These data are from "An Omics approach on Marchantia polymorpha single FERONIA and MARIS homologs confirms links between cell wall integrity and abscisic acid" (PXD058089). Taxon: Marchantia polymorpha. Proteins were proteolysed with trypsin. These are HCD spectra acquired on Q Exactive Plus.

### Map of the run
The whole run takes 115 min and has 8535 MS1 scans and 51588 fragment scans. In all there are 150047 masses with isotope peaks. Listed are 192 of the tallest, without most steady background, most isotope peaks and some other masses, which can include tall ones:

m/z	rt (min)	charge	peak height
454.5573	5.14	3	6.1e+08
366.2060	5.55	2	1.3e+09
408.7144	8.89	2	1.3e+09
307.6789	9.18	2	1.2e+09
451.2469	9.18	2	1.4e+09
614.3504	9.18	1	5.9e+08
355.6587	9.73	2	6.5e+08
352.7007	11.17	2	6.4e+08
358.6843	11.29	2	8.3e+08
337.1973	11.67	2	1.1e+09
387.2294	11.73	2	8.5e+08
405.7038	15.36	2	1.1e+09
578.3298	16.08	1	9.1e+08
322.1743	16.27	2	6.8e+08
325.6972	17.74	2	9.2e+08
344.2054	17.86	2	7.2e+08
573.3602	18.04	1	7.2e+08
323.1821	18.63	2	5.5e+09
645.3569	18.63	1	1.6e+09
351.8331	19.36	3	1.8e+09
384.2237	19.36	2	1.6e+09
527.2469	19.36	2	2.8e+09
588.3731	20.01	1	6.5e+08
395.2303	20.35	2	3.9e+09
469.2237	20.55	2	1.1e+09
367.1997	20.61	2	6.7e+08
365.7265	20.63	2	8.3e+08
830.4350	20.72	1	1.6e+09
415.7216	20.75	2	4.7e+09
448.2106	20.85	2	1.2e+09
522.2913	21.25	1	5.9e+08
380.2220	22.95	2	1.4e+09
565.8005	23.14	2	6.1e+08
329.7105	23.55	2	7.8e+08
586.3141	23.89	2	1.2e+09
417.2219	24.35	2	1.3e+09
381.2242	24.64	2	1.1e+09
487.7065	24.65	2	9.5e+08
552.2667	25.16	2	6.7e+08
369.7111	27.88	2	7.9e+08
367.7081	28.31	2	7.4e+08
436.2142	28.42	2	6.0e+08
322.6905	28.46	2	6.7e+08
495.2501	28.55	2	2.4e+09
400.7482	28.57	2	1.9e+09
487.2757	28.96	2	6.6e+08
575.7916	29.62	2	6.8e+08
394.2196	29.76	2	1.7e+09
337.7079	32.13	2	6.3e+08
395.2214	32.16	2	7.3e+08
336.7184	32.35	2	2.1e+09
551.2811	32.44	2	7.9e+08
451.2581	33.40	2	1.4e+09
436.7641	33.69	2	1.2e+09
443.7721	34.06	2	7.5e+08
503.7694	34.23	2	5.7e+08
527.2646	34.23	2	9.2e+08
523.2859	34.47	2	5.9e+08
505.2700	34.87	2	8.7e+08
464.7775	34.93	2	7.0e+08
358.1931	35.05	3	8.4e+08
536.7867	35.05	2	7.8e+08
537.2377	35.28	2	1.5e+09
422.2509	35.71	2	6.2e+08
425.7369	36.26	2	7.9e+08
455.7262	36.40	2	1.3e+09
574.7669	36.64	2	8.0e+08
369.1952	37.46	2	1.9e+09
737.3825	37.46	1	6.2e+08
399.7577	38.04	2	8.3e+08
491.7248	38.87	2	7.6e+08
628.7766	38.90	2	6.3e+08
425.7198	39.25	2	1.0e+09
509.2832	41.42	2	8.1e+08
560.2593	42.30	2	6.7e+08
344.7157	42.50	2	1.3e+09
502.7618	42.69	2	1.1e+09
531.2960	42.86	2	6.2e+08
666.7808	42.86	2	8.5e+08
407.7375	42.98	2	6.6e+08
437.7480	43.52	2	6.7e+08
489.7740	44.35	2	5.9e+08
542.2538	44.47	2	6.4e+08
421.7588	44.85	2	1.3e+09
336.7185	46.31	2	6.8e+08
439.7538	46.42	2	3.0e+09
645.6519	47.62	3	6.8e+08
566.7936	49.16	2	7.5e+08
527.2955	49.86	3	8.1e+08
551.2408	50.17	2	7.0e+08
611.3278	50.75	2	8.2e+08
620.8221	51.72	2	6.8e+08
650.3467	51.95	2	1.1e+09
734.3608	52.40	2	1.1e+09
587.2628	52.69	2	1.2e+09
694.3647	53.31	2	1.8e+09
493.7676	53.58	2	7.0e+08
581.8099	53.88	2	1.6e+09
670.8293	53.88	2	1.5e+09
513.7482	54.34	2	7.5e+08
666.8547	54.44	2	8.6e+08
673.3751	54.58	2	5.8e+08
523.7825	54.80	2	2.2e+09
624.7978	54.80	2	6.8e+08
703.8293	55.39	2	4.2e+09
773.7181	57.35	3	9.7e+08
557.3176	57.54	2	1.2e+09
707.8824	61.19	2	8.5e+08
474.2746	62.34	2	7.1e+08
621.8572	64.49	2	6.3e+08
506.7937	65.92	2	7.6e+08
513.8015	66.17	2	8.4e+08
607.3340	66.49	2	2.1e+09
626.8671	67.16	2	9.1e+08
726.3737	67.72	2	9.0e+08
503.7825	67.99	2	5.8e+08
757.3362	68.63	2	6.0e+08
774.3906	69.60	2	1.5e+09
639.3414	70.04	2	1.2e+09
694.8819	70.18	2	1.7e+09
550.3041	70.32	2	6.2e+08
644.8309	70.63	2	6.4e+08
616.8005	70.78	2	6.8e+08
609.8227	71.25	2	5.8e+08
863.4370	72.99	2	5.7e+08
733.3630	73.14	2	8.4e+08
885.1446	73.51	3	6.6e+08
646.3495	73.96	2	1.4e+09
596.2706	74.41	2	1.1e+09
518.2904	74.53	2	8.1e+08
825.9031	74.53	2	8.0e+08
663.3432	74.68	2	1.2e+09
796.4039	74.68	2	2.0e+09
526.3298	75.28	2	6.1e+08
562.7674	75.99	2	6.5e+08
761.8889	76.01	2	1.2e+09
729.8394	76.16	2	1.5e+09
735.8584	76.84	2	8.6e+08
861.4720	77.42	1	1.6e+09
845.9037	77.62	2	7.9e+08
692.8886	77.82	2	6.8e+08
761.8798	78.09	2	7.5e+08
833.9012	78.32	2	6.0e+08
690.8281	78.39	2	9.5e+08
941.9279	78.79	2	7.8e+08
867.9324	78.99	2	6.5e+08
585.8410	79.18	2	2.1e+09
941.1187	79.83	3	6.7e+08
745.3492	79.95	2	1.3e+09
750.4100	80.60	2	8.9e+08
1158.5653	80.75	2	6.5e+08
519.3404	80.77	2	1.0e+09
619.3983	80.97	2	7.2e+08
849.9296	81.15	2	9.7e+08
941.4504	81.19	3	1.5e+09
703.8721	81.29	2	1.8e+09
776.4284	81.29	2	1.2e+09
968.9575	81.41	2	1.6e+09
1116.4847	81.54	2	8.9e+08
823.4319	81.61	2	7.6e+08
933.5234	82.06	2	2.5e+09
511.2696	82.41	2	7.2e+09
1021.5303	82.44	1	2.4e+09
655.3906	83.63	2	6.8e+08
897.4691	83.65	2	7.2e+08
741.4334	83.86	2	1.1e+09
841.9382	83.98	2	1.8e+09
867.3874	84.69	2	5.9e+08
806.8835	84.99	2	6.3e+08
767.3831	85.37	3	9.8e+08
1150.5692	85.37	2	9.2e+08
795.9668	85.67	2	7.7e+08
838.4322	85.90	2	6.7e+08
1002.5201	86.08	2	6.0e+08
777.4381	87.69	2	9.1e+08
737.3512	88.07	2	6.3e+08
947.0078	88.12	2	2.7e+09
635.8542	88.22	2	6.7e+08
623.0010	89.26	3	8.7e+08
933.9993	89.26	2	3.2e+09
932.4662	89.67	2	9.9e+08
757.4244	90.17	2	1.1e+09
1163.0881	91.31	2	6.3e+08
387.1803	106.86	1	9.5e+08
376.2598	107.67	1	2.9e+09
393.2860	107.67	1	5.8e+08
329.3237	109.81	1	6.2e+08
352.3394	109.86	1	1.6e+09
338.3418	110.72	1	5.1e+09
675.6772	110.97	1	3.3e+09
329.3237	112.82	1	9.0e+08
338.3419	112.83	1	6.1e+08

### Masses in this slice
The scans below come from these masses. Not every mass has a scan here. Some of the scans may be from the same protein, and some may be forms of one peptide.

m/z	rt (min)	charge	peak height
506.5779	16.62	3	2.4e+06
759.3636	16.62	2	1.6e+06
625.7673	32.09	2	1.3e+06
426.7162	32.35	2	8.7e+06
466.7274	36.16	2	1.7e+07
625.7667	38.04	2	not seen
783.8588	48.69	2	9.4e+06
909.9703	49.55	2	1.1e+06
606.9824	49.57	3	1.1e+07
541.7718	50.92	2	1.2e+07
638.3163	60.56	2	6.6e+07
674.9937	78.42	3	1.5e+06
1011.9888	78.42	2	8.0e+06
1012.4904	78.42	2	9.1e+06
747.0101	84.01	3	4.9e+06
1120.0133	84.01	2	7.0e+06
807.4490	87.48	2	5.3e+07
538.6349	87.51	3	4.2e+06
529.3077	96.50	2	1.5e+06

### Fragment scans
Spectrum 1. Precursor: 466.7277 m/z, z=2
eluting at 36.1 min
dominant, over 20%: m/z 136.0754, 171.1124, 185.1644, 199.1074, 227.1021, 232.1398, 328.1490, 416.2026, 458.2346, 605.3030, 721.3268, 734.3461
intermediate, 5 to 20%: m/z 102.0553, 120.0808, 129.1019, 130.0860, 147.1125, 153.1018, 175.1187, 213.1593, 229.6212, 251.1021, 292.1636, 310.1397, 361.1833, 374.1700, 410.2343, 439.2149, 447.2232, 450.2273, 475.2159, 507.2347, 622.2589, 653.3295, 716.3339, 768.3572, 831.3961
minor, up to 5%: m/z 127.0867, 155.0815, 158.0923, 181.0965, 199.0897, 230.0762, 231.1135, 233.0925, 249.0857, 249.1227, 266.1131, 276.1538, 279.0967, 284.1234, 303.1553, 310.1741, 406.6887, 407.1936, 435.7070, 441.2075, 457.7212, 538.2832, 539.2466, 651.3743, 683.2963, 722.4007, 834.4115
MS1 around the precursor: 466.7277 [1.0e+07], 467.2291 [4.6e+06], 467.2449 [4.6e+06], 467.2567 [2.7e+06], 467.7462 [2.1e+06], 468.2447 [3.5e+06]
Top hit: TPEFPEGR, almost certain
Protein: Uncharacterized protein (AXG93_399s1250, A0A176WL04)
Peak assignments: [(102.0553, "Imm-E"), (120.0808, "Imm-F"), (158.0923, "y1-17"), (171.1124, "a2"), (175.1187, "y1"), (181.0965, "b2-18"), (199.1074, "b2"), (227.1021, "PE internal"), (229.6212, "y4^2"), (232.1398, "y2"), (266.1131, "PEG-18 internal"), (284.1234, "PEG internal"), (303.1553, "y5^2"), (310.1397, "b3-18"), (328.1490, "b3"), (361.1833, "y3"), (374.1700, "PEF internal"), (407.1936, "y7-18^2"), (416.2026, "y7^2"), (441.2075, "y4-17"), (447.2232, "a4"), (457.7212, "prec-18^2"), (458.2346, "y4"), (475.2159, "b4"), (605.3030, "y5"), (683.2963, "b6-18"), (716.3339, "y6-18"), (734.3461, "y6"), (831.3961, "y7")]
Further peaks fit a co-eluting peptide: VLVDSMNR [z=2] - b2 213.1593, y4 507.2347, y5 622.2589, y6 721.3268, y7 834.4115

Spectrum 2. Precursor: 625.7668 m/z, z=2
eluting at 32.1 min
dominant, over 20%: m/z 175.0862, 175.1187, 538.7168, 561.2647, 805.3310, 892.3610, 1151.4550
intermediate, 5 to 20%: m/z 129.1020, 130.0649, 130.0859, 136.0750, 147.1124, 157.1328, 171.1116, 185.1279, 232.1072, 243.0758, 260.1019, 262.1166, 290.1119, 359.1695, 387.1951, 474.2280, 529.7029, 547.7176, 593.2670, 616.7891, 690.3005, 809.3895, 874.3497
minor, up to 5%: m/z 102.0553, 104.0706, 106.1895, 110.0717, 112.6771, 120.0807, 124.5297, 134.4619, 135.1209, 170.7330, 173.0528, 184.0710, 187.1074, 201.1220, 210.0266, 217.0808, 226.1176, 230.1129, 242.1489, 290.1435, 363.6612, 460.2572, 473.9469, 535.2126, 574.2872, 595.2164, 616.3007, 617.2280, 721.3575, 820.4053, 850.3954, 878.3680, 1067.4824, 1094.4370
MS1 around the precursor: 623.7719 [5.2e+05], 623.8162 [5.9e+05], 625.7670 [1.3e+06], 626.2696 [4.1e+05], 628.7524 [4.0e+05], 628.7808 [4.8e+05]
Top hit: VGW[Oxidation]SDESSPDR, highly likely
Protein: Uncharacterized protein (AXG93_399s1250, A0A176WL04)
Peak assignments: [(102.0553, "Imm-E"), (129.1020, "a2"), (175.1187, "y1"), (217.0808, "ES internal"), (232.1072, "GW[Oxidation]-28 internal"), (260.1019, "GW[Oxidation] internal"), (262.1166, "W[Oxidation]S-28 internal"), (290.1119, "W[Oxidation]S internal"), (290.1435, "y2"), (359.1695, "b3"), (387.1951, "y3"), (474.2280, "y4"), (538.7168, "y9-18^2"), (547.7176, "y9^2"), (561.2647, "y5"), (690.3005, "y6"), (805.3310, "y7"), (874.3497, "y8-18"), (892.3610, "y8"), (1094.4370, "y9"), (1151.4550, "y10")]

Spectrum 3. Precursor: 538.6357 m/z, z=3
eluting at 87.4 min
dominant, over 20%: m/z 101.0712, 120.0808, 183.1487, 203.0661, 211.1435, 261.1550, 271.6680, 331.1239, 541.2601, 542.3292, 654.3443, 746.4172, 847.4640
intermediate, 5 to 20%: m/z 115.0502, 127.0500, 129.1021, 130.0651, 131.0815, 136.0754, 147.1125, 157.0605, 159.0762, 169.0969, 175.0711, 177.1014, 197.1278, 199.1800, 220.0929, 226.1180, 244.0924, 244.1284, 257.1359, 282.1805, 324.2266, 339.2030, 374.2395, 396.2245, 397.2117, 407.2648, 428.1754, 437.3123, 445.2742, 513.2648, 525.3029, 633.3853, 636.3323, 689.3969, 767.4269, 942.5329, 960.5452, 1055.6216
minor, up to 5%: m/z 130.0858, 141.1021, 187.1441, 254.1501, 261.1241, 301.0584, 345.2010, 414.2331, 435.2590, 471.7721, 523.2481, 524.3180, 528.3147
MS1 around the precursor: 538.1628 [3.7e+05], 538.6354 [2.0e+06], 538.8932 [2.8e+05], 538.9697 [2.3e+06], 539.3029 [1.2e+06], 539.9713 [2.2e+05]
Top hit: SDQPIILTGFPALNK, almost certain
Protein: Uncharacterized protein (AXG93_399s1250, A0A176WL04)
Peak assignments: [(101.0712, "Imm-Q"), (120.0808, "Imm-F"), (129.1021, "y1-18"), (130.0858, "y1-17"), (131.0815, "y2^2"), (141.1021, "PA-28 internal"), (147.1125, "y1"), (159.0762, "TG internal"), (169.0969, "PA internal"), (175.0711, "a2"), (183.1487, "PI-28 internal"), (203.0661, "b2"), (211.1435, "PI internal"), (226.1180, "QP internal"), (244.0924, "DQ internal"), (244.1284, "y2-17"), (261.1550, "y2"), (271.6680, "y5^2"), (282.1805, "PAL internal"), (324.2266, "PII internal"), (331.1239, "b3"), (339.2030, "QPI internal"), (345.2010, "y6^2"), (374.2395, "y3"), (396.2245, "PALN internal"), (428.1754, "b4"), (437.3123, "PIIL internal"), (445.2742, "y4"), (471.7721, "y9-18^2"), (513.2648, "a5"), (523.2481, "b5-18"), (525.3029, "y5-17"), (528.3147, "y10-18^2"), (541.2601, "b5"), (542.3292, "y5"), (633.3853, "y12-18^2"), (636.3323, "b6-18"), (654.3443, "b6"), (689.3969, "y6"), (746.4172, "y7"), (767.4269, "b7"), (847.4640, "y8"), (942.5329, "y9-18"), (960.5452, "y9"), (1055.6216, "y10-18")]

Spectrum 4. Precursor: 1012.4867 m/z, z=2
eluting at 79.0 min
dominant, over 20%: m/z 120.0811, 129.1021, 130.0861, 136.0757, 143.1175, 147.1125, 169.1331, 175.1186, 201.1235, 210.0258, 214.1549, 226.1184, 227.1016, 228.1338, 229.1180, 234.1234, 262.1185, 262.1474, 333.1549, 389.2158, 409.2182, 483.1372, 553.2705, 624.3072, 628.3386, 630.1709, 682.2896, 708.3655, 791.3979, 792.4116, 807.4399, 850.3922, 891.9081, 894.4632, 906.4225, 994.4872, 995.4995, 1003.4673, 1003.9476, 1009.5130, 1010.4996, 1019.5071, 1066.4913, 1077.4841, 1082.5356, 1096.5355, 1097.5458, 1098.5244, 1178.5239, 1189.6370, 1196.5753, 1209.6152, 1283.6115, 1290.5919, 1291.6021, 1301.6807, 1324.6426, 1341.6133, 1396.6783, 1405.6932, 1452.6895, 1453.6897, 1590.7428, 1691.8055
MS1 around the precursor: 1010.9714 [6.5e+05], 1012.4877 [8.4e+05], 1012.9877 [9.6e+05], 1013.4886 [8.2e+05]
Top hit: EDGLGVEN[Deamidated]LSGSGAIAGAYSR, highly likely
Protein: Uncharacterized protein (AXG93_399s1250, A0A176WL04)
Peak assignments: [(136.0757, "Imm-Y"), (175.1186, "y1"), (228.1338, "GLG internal"), (262.1474, "y2"), (553.2705, "y5"), (624.3072, "y6"), (791.3979, "y8-17"), (1003.4673, "prec-18^2"), (1009.5130, "y11"), (1096.5355, "y12"), (1097.5458, "y12 iso1"), (1209.6152, "y13"), (1324.6426, "y14"), (1453.6897, "y15")]

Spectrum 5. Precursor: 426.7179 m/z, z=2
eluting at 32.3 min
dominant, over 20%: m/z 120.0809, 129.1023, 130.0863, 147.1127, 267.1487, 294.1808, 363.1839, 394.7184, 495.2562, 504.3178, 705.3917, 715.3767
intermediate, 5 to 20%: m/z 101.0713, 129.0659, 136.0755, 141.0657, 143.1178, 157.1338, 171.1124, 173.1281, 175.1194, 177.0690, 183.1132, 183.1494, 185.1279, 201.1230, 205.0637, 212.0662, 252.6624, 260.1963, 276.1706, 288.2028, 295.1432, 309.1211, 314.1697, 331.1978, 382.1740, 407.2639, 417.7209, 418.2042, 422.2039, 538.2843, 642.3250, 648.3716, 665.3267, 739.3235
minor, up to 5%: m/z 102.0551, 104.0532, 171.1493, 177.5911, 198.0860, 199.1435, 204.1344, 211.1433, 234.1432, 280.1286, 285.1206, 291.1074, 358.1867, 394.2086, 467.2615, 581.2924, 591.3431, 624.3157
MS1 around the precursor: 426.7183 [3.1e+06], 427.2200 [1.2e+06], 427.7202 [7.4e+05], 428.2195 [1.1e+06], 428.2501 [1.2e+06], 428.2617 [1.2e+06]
Top hit: M[Oxidation]GGSPIFK, almost certain
Protein: Uncharacterized protein (AXG93_399s1250, A0A176WL04)
Peak assignments: [(104.0532, "Imm-M"), (120.0809, "Imm-F"), (129.1023, "y1-18"), (130.0863, "y1-17"), (141.0657, "b2-64"), (147.1127, "y1"), (177.0690, "a2"), (198.0860, "b3-64"), (205.0637, "b2"), (252.6624, "y4^2"), (276.1706, "y2-18"), (285.1206, "b4-64"), (294.1808, "y2"), (382.1740, "b5-64"), (394.7184, "prec-64^2"), (407.2639, "y3"), (418.2042, "prec-17^2"), (495.2562, "b6-64"), (504.3178, "y4"), (642.3250, "b7-64"), (648.3716, "y6"), (705.3917, "y7")]

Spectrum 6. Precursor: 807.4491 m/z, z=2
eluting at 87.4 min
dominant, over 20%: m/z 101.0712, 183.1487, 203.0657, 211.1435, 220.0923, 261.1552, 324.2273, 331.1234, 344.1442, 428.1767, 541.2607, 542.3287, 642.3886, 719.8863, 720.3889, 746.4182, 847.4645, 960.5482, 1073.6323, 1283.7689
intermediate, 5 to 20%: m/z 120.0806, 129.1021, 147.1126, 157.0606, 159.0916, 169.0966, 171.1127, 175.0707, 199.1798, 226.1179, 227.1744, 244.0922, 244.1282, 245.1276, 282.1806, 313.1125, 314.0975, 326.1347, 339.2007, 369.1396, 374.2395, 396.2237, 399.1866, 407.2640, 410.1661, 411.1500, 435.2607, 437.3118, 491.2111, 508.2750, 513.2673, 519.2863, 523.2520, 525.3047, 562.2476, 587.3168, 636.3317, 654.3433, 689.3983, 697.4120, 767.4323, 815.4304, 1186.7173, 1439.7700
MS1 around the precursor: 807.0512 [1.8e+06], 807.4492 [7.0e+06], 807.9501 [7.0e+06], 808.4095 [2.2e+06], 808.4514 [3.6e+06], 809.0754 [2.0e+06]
The same neutral mass as scan 3, in a different charge state and at about the same time. The peaks in common include that scan's y1, y2, y3, y5, y6, y7, y8 and y9.
Top hit: SDQPIILTGFPALNK, almost certain
Protein: Uncharacterized protein (AXG93_399s1250, A0A176WL04)
Peak assignments: [(101.0712, "Imm-Q"), (120.0806, "Imm-F"), (129.1021, "y1-18"), (147.1126, "y1"), (169.0966, "PA internal"), (175.0707, "a2"), (183.1487, "PI-28 internal"), (199.1798, "II-28 internal"), (203.0657, "b2"), (211.1435, "PI internal"), (226.1179, "QP internal"), (227.1744, "II internal"), (244.0922, "DQ internal"), (244.1282, "y2-17"), (245.1276, "FP internal"), (261.1552, "y2"), (282.1806, "PAL internal"), (313.1125, "b3-18"), (314.0975, "b3-17"), (324.2273, "PII internal"), (331.1234, "b3"), (339.2007, "QPI internal"), (374.2395, "y3"), (396.2237, "PALN internal"), (410.1661, "b4-18"), (411.1500, "b4-17"), (428.1767, "b4"), (437.3118, "PIIL internal"), (513.2673, "a5"), (523.2520, "b5-18"), (525.3047, "y5-17"), (541.2607, "b5"), (542.3287, "y5"), (636.3317, "b6-18"), (642.3886, "y12^2"), (654.3433, "b6"), (689.3983, "y6"), (697.4120, "y13-18^2"), (746.4182, "y7"), (767.4323, "b7"), (847.4645, "y8"), (960.5482, "y9"), (1073.6323, "y10"), (1186.7173, "y11"), (1283.7689, "y12")]

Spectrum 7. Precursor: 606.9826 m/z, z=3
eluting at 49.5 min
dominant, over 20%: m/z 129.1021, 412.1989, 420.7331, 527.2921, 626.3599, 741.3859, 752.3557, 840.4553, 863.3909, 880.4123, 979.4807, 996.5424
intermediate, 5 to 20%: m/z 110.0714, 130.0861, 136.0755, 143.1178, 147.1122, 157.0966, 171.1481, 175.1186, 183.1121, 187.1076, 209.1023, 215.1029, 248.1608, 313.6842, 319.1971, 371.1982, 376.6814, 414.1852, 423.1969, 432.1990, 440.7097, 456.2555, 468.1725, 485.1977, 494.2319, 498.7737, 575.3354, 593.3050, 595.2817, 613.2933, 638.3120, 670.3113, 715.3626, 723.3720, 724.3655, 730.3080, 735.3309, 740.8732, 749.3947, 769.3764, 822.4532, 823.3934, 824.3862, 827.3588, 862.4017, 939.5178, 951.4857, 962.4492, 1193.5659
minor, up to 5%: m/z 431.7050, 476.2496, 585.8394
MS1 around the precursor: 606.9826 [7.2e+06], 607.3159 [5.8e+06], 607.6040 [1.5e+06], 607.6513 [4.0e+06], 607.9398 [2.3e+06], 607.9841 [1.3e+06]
Top hit: [Gln->pyro-Glu]-QVKPSDNAGVVDVAHATK, almost certain
Protein: Uncharacterized protein (AXG93_399s1250, A0A176WL04)
Peak assignments: [(110.0714, "Imm-H"), (129.1021, "y1-18"), (130.0861, "y1-17"), (147.1122, "y1"), (157.0966, "GV internal"), (183.1121, "a2"), (187.1076, "VD-28 internal"), (209.1023, "AH internal"), (215.1029, "VD internal"), (248.1608, "y2"), (313.6842, "y6^2"), (319.1971, "y3"), (371.1982, "y7^2"), (376.6814, "b7^2"), (412.1989, "b8^2"), (420.7331, "y8^2"), (423.1969, "DVAH internal"), (431.7050, "b9-18^2"), (432.1990, "b9-17^2"), (440.7097, "b9^2"), (456.2555, "y4"), (485.1977, "PSDNA internal"), (498.7737, "y10^2"), (527.2921, "y5"), (626.3599, "y6"), (638.3120, "b6"), (723.3720, "y7-18"), (724.3655, "y7-17"), (735.3309, "b7-17"), (740.8732, "y15^2"), (741.3859, "y7"), (752.3557, "b7"), (823.3934, "b8"), (840.4553, "y8"), (862.4017, "b9-18"), (863.3909, "b9-17"), (880.4123, "b9"), (939.5178, "y9"), (951.4857, "a10"), (962.4492, "b10-17"), (979.4807, "b10"), (996.5424, "y10"), (1193.5659, "b12")]

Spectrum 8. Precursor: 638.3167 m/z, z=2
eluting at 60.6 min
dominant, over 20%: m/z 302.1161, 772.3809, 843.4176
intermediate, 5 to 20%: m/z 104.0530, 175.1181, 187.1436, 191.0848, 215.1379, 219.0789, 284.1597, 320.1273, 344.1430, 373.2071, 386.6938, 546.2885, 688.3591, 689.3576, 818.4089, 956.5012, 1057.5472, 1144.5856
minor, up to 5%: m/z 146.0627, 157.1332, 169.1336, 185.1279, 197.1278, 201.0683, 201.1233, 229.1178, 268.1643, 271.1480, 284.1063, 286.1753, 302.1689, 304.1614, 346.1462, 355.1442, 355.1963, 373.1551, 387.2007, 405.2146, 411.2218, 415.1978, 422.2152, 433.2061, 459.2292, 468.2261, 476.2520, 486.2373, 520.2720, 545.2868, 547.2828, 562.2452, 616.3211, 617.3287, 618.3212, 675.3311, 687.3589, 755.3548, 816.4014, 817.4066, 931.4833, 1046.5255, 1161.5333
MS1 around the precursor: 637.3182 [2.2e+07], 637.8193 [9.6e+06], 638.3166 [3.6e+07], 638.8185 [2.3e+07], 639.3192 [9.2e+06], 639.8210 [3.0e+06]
Top hit: MSTLAPLEEER, almost certain
Protein: Uncharacterized protein (AXG93_399s1250, A0A176WL04)
Peak assignments: [(104.0530, "Imm-M"), (157.1332, "LA-28 internal"), (175.1181, "y1"), (185.1279, "LA internal"), (187.1436, "TL-28 internal"), (191.0848, "a2"), (197.1278, "TL-18 internal"), (201.0683, "b2-18"), (215.1379, "TL internal"), (219.0789, "b2"), (268.1643, "TLA-18 internal"), (284.1597, "STL-18 internal"), (286.1753, "TLA internal"), (302.1161, "b3-18"), (302.1689, "STL internal"), (304.1614, "y2"), (320.1273, "b3"), (373.2071, "STLA internal"), (386.6938, "y6^2"), (405.2146, "a4"), (411.2218, "APLE internal"), (415.1978, "b4-18"), (422.2152, "y7^2"), (433.2061, "b4"), (486.2373, "b5-18"), (520.2720, "y9-18^2"), (562.2452, "y4"), (675.3311, "y5"), (755.3548, "y6-17"), (772.3809, "y6"), (843.4176, "b8"), (956.5012, "y8"), (1057.5472, "y9"), (1144.5856, "y10")]
Further peaks fit a co-eluting peptide: LDDLEAAPAAMR [z=2] - b2 229.1178, b3 344.1430, y5 545.2868, y6 616.3211, y7 687.3589, y8 816.4014

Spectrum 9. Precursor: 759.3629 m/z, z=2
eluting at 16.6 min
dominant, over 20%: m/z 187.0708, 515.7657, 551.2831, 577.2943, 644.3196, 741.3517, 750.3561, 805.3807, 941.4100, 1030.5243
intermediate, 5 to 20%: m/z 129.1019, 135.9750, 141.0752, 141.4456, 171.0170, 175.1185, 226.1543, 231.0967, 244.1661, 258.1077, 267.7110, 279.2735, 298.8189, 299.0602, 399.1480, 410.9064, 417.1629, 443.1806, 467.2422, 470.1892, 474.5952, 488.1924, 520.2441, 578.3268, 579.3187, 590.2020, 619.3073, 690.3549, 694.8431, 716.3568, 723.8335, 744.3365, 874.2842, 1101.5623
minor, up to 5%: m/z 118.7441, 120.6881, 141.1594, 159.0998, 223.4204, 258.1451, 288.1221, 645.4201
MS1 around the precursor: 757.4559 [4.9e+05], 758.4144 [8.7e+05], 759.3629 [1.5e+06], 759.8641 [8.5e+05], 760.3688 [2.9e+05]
Top hit: ETGEAPKDAVNGSSR, almost certain
Protein: Uncharacterized protein (AXG93_399s1250, A0A176WL04)
Peak assignments: [(175.1185, "y1"), (187.0708, "GE internal"), (226.1543, "PK internal"), (231.0967, "b2"), (258.1077, "GEA internal"), (288.1221, "b3"), (399.1480, "b4-18"), (417.1629, "b4"), (467.2422, "y9^2"), (470.1892, "b5-18"), (488.1924, "b5"), (515.7657, "y10^2"), (520.2441, "y5"), (551.2831, "y11^2"), (619.3073, "y6"), (644.3196, "y13^2"), (690.3549, "y7"), (694.8431, "y14^2"), (750.3561, "prec-18^2"), (805.3807, "y8"), (1030.5243, "y10"), (1101.5623, "y11")]

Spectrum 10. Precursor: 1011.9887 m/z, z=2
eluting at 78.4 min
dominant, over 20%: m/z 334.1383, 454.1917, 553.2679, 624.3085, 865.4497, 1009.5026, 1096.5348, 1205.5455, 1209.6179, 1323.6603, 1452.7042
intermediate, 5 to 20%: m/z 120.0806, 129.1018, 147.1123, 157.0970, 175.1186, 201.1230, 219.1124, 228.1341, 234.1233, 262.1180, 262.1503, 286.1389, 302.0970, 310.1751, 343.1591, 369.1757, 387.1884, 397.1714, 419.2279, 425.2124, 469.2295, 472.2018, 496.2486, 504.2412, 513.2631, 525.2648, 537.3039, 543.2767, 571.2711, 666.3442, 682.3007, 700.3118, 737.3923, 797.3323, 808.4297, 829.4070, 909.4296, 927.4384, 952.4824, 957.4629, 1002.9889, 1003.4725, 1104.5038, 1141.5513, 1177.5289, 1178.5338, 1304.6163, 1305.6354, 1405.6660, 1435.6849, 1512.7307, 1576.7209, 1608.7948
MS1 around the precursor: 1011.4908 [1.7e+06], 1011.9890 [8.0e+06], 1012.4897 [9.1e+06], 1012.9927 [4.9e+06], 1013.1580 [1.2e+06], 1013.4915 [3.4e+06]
Relative to scan 4, this peptide measures about 1.00 Da lighter. Shared peaks include that scan's y1, y2, y5, y6, y11, y12 and y13. Moved by the same mass: scan 4's y14 to 1323.6603, y15 to 1452.7042.
Top hit: EDGLGVENLSGSGAIAGAYSR, almost certain
Protein: Uncharacterized protein (AXG93_399s1250, A0A176WL04)
Peak assignments: [(129.1018, "GV-28 internal"), (157.0970, "GV internal"), (175.1186, "y1"), (201.1230, "LS internal"), (228.1341, "NL internal"), (262.1503, "y2"), (286.1389, "DGL internal"), (302.0970, "b3"), (343.1591, "VEN internal"), (397.1714, "b4-18"), (425.2124, "y3"), (454.1917, "b5-18"), (472.2018, "b5"), (496.2486, "y4"), (543.2767, "a6"), (553.2679, "y5"), (571.2711, "b6"), (624.3085, "y6"), (682.3007, "b7-18"), (700.3118, "b7"), (737.3923, "y7"), (797.3323, "b8-17"), (808.4297, "y8"), (865.4497, "y9"), (909.4296, "b9-18"), (927.4384, "b9"), (952.4824, "y10"), (1002.9889, "prec-18^2"), (1003.4725, "prec-17^2"), (1009.5026, "y11"), (1096.5348, "y12"), (1209.6179, "y13"), (1323.6603, "y14"), (1435.6849, "y15-17"), (1452.7042, "y15"), (1608.7948, "y17")]

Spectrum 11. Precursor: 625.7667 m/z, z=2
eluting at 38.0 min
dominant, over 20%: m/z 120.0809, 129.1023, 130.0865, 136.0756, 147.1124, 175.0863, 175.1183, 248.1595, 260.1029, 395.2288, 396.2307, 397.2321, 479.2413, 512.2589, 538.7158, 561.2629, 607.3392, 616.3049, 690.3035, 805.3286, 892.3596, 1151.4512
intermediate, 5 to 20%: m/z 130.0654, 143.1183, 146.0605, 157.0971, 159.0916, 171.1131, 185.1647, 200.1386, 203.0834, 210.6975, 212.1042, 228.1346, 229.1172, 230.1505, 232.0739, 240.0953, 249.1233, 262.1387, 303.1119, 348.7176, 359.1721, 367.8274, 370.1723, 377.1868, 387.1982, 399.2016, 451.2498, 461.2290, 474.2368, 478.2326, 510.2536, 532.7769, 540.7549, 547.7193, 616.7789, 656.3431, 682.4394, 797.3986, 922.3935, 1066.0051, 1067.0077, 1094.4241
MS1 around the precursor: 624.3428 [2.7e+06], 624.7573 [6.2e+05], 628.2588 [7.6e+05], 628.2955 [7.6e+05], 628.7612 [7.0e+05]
The same precursor as scan 2, but 6 min later. The peaks in common include scan 2's y4, y5, y6, y7, y8, y9, y9^2 and y10.
Top hit: VGW[Oxidation]SDESSPDR, highly likely
Protein: Uncharacterized protein (AXG93_399s1250, A0A176WL04)
Peak assignments: [(129.1023, "a2"), (157.0971, "b2"), (159.0916, "Imm-W"), (175.1183, "y1"), (359.1721, "b3"), (370.1723, "y3-17"), (387.1982, "y3"), (474.2368, "y4"), (538.7158, "y9-18^2"), (547.7193, "y9^2"), (561.2629, "y5"), (690.3035, "y6"), (805.3286, "y7"), (892.3596, "y8"), (1094.4241, "y9"), (1151.4512, "y10")]

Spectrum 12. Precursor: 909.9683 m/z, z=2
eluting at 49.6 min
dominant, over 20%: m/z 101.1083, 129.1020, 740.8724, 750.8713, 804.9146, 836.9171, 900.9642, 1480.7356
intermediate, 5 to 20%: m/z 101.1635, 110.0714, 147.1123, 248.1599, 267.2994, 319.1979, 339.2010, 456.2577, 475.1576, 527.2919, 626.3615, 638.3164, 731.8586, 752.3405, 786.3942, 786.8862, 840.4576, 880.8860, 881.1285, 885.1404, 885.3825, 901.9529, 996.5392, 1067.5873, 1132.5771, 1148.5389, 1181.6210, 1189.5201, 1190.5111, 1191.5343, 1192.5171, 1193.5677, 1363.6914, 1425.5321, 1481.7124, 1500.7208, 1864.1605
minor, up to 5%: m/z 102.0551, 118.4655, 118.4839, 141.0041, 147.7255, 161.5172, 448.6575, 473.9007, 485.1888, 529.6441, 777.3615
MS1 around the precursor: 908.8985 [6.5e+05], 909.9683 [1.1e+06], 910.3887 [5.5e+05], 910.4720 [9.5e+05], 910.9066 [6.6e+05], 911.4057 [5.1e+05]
The same neutral mass as scan 7, in a different charge state and at about the same time. Shared peaks include that scan's y2, y3, y4, y5, y6, y8, y10 and y15^2.
Top hit: [Gln->pyro-Glu]-QVKPSDNAGVVDVAHATK, almost certain
Protein: Uncharacterized protein (AXG93_399s1250, A0A176WL04)
Peak assignments: [(101.1083, "Imm-K"), (110.0714, "Imm-H"), (129.1020, "y1-18"), (147.1123, "y1"), (248.1599, "y2"), (319.1979, "y3"), (339.2010, "b3"), (456.2577, "y4"), (527.2919, "y5"), (626.3615, "y6"), (638.3164, "b6"), (731.8586, "y15-18^2"), (740.8724, "y15^2"), (750.8713, "b15^2"), (786.3942, "b16^2"), (804.9146, "y16^2"), (836.9171, "b17^2"), (840.4576, "y8"), (900.9642, "prec-18^2"), (996.5392, "y10"), (1067.5873, "y11"), (1181.6210, "y12"), (1193.5677, "b12"), (1363.6914, "b14"), (1480.7356, "y15"), (1500.7208, "b15")]

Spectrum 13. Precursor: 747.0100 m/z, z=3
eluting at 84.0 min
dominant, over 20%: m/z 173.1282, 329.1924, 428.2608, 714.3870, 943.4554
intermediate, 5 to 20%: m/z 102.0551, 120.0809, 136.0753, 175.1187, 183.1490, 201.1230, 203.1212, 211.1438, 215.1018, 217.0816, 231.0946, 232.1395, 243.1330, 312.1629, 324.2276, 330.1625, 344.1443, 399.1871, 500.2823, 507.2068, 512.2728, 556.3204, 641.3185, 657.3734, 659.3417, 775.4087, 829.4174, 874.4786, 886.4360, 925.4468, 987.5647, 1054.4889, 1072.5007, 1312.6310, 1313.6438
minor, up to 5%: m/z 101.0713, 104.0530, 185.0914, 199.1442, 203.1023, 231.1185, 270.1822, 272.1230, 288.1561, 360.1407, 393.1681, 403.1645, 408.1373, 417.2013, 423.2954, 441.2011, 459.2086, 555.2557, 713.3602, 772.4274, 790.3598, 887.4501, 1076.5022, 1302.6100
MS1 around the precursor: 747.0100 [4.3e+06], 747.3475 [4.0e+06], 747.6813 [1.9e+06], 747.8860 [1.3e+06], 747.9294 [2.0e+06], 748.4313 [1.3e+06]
Top hit: SLSELEMFTEEGGDGTQVPGR, almost certain
Protein: Uncharacterized protein (AXG93_399s1250, A0A176WL04)
Peak assignments: [(101.0713, "Imm-Q"), (102.0551, "Imm-E"), (104.0530, "Imm-M"), (120.0809, "Imm-F"), (173.1282, "a2"), (175.1187, "y1"), (201.1230, "b2"), (217.0816, "SE internal"), (232.1395, "y2"), (243.1330, "EL internal"), (288.1561, "b3"), (312.1629, "y3-17"), (329.1924, "y3"), (360.1407, "TEE internal"), (399.1871, "b4-18"), (417.2013, "b4"), (428.2608, "y4"), (459.2086, "SELE internal"), (507.2068, "FTEE internal"), (512.2728, "b5-18"), (556.3204, "y5"), (641.3185, "b6-18"), (657.3734, "y6"), (714.3870, "y7"), (790.3598, "b7"), (829.4174, "y8"), (886.4360, "y9"), (925.4468, "y10-18"), (943.4554, "y10"), (1054.4889, "y11-18"), (1072.5007, "y11"), (1076.5022, "y20^2"), (1302.6100, "y13")]

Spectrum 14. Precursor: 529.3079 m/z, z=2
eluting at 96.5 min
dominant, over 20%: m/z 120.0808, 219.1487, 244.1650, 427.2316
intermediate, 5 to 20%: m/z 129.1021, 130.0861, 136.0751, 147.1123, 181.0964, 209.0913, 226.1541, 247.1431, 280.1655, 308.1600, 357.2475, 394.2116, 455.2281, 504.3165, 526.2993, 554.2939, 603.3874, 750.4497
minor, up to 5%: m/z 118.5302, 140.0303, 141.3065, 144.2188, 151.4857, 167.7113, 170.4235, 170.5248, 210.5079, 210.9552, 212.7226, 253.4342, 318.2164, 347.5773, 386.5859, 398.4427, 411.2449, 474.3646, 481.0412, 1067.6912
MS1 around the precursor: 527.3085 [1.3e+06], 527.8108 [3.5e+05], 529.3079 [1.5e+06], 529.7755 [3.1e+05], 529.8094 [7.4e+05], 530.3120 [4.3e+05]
Top hit: [Gln->pyro-Glu]-QPVFVFIPK, almost certain
Protein: Uncharacterized protein (AXG93_399s1250, A0A176WL04)
Peak assignments: [(120.0808, "Imm-F"), (129.1021, "y1-18"), (130.0861, "y1-17"), (147.1123, "y1"), (181.0964, "a2"), (209.0913, "b2"), (219.1487, "VF-28 internal"), (226.1541, "y2-18"), (244.1650, "y2"), (247.1431, "VF internal"), (280.1655, "a3"), (308.1600, "b3"), (357.2475, "y3"), (394.2116, "FVF internal"), (427.2316, "a4"), (455.2281, "b4"), (504.3165, "y4"), (526.2993, "a5"), (554.2939, "b5"), (603.3874, "y5"), (750.4497, "y6")]

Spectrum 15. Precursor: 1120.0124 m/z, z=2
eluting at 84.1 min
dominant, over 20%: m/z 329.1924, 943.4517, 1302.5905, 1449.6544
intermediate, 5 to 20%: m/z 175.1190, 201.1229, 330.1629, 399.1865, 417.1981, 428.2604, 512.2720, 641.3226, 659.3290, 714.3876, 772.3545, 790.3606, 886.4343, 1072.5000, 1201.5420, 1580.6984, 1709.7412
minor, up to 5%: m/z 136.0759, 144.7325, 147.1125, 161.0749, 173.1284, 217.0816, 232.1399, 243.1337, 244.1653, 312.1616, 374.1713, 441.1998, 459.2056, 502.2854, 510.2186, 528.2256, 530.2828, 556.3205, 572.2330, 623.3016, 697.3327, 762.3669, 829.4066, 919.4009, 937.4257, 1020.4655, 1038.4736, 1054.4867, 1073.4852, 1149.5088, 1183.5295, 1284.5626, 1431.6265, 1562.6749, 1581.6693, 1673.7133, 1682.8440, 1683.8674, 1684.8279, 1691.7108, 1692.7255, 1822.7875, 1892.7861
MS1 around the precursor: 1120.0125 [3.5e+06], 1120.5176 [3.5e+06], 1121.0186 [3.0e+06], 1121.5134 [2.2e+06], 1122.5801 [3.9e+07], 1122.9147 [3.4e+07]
The same neutral mass as scan 13, in a different charge state and at about the same time. Recurring here: scan 13's y4, y5, y7, y8, y9, y10, y11 and y13.
Top hit: SLSELEMFTEEGGDGTQVPGR, almost certain
Protein: Uncharacterized protein (AXG93_399s1250, A0A176WL04)
Peak assignments: [(173.1284, "a2"), (175.1190, "y1"), (201.1229, "b2"), (217.0816, "SE internal"), (232.1399, "y2"), (243.1337, "EL internal"), (312.1616, "y3-17"), (329.1924, "y3"), (330.1629, "LSE internal"), (374.1713, "LEM internal"), (399.1865, "b4-18"), (417.1981, "b4"), (428.2604, "y4"), (459.2056, "SELE internal"), (502.2854, "a5"), (512.2720, "b5-18"), (530.2828, "b5"), (556.3205, "y5"), (659.3290, "b6"), (714.3876, "y7"), (762.3669, "a7"), (772.3545, "b7-18"), (790.3606, "b7"), (829.4066, "y8"), (886.4343, "y9"), (937.4257, "b8"), (943.4517, "y10"), (1020.4655, "b9-18"), (1038.4736, "b9"), (1054.4867, "y11-18"), (1072.5000, "y11"), (1149.5088, "b10-18"), (1183.5295, "y12-18"), (1201.5420, "y12"), (1302.5905, "y13"), (1449.6544, "y14"), (1562.6749, "y15-18"), (1580.6984, "y15"), (1691.7108, "y16-18"), (1692.7255, "y16-17"), (1709.7412, "y16")]

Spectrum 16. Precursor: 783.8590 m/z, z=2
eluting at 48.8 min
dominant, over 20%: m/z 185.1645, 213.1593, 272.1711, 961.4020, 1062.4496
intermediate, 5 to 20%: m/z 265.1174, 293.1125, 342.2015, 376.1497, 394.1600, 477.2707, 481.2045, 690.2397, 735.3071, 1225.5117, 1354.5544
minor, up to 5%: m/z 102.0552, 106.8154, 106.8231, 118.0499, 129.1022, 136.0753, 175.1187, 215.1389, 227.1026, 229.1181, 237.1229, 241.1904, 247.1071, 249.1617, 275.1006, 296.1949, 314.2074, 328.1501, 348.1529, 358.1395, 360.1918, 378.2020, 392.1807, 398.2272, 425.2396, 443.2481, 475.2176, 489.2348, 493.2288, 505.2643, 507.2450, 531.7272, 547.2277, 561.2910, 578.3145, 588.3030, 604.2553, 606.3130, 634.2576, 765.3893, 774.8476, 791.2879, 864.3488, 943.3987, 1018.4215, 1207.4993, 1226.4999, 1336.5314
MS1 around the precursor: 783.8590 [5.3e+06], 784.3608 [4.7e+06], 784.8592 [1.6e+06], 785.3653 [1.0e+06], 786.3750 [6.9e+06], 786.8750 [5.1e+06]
Top hit: LVEYTPETSC[Carbamidomethyl]DPR, almost certain
Protein: Uncharacterized protein (AXG93_399s1250, A0A176WL04)
Peak assignments: [(102.0552, "Imm-E"), (136.0753, "Imm-Y"), (175.1187, "y1"), (185.1645, "a2"), (213.1593, "b2"), (227.1026, "PE internal"), (229.1181, "VE internal"), (237.1229, "YT-28 internal"), (247.1071, "YT-18 internal"), (265.1174, "YT internal"), (272.1711, "y2"), (275.1006, "EY-18 internal"), (293.1125, "EY internal"), (314.2074, "a3"), (328.1501, "TPE internal"), (342.2015, "b3"), (376.1497, "EYT-18 internal"), (392.1807, "VEY internal"), (394.1600, "EYT internal"), (477.2707, "a4"), (481.2045, "y8^2"), (493.2288, "VEYT internal"), (505.2643, "b4"), (531.7272, "y9^2"), (547.2277, "y4"), (578.3145, "a5"), (588.3030, "b5-18"), (604.2553, "y10-18^2"), (606.3130, "b5"), (634.2576, "y5"), (690.2397, "PETSC[Carbamidomethyl]D internal"), (735.3071, "y6"), (774.8476, "prec-18^2"), (864.3488, "y7"), (943.3987, "y8-18"), (961.4020, "y8"), (1062.4496, "y9"), (1207.4993, "y10-18"), (1225.5117, "y10"), (1354.5544, "y11")]

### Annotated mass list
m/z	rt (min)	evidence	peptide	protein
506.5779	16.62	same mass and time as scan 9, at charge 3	ETGEAPKDAVNGSSR	Uncharacterized protein (A0A176WL04)
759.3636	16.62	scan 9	ETGEAPKDAVNGSSR	Uncharacterized protein (A0A176WL04)
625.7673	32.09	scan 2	VGW[Oxidation]SDESSPDR	Uncharacterized protein (A0A176WL04)
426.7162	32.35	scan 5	M[Oxidation]GGSPIFK	Uncharacterized protein (A0A176WL04)
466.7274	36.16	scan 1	TPEFPEGR	Uncharacterized protein (A0A176WL04)
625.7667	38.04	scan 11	VGW[Oxidation]SDESSPDR	Uncharacterized protein (A0A176WL04)
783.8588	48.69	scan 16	LVEYTPETSC[Carbamidomethyl]DPR	Uncharacterized protein (A0A176WL04)
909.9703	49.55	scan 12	[Gln->pyro-Glu]-QVKPSDNAGVVDVAHATK	Uncharacterized protein (A0A176WL04)
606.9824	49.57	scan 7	[Gln->pyro-Glu]-QVKPSDNAGVVDVAHATK	Uncharacterized protein (A0A176WL04)
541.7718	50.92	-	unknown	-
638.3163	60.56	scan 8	MSTLAPLEEER	Uncharacterized protein (A0A176WL04)
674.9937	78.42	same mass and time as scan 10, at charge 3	EDGLGVENLSGSGAIAGAYSR	Uncharacterized protein (A0A176WL04)
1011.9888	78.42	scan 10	EDGLGVENLSGSGAIAGAYSR	Uncharacterized protein (A0A176WL04)
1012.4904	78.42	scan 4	EDGLGVEN[Deamidated]LSGSGAIAGAYSR	Uncharacterized protein (A0A176WL04)
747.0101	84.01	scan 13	SLSELEMFTEEGGDGTQVPGR	Uncharacterized protein (A0A176WL04)
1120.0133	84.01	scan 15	SLSELEMFTEEGGDGTQVPGR	Uncharacterized protein (A0A176WL04)
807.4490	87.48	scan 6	SDQPIILTGFPALNK	Uncharacterized protein (A0A176WL04)
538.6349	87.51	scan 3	SDQPIILTGFPALNK	Uncharacterized protein (A0A176WL04)
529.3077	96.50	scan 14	[Gln->pyro-Glu]-QPVFVFIPK	Uncharacterized protein (A0A176WL04)

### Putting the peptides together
- Scans 1, 2, 3, 4, 5, 6, 7, 8, 9, 10, 11, 12, 13, 14, 15 and 16: 11 peptides of Uncharacterized protein (AXG93_399s1250, A0A176WL04). These scans cover residues 1012-1032, 1115-1125, 1153-1167, 1311-1328, 1521-1528, 1568-1575, 1636-1646, 1688-1708, 1741-1755, 1821-1833 and 1971-1979 of its 2243 residues.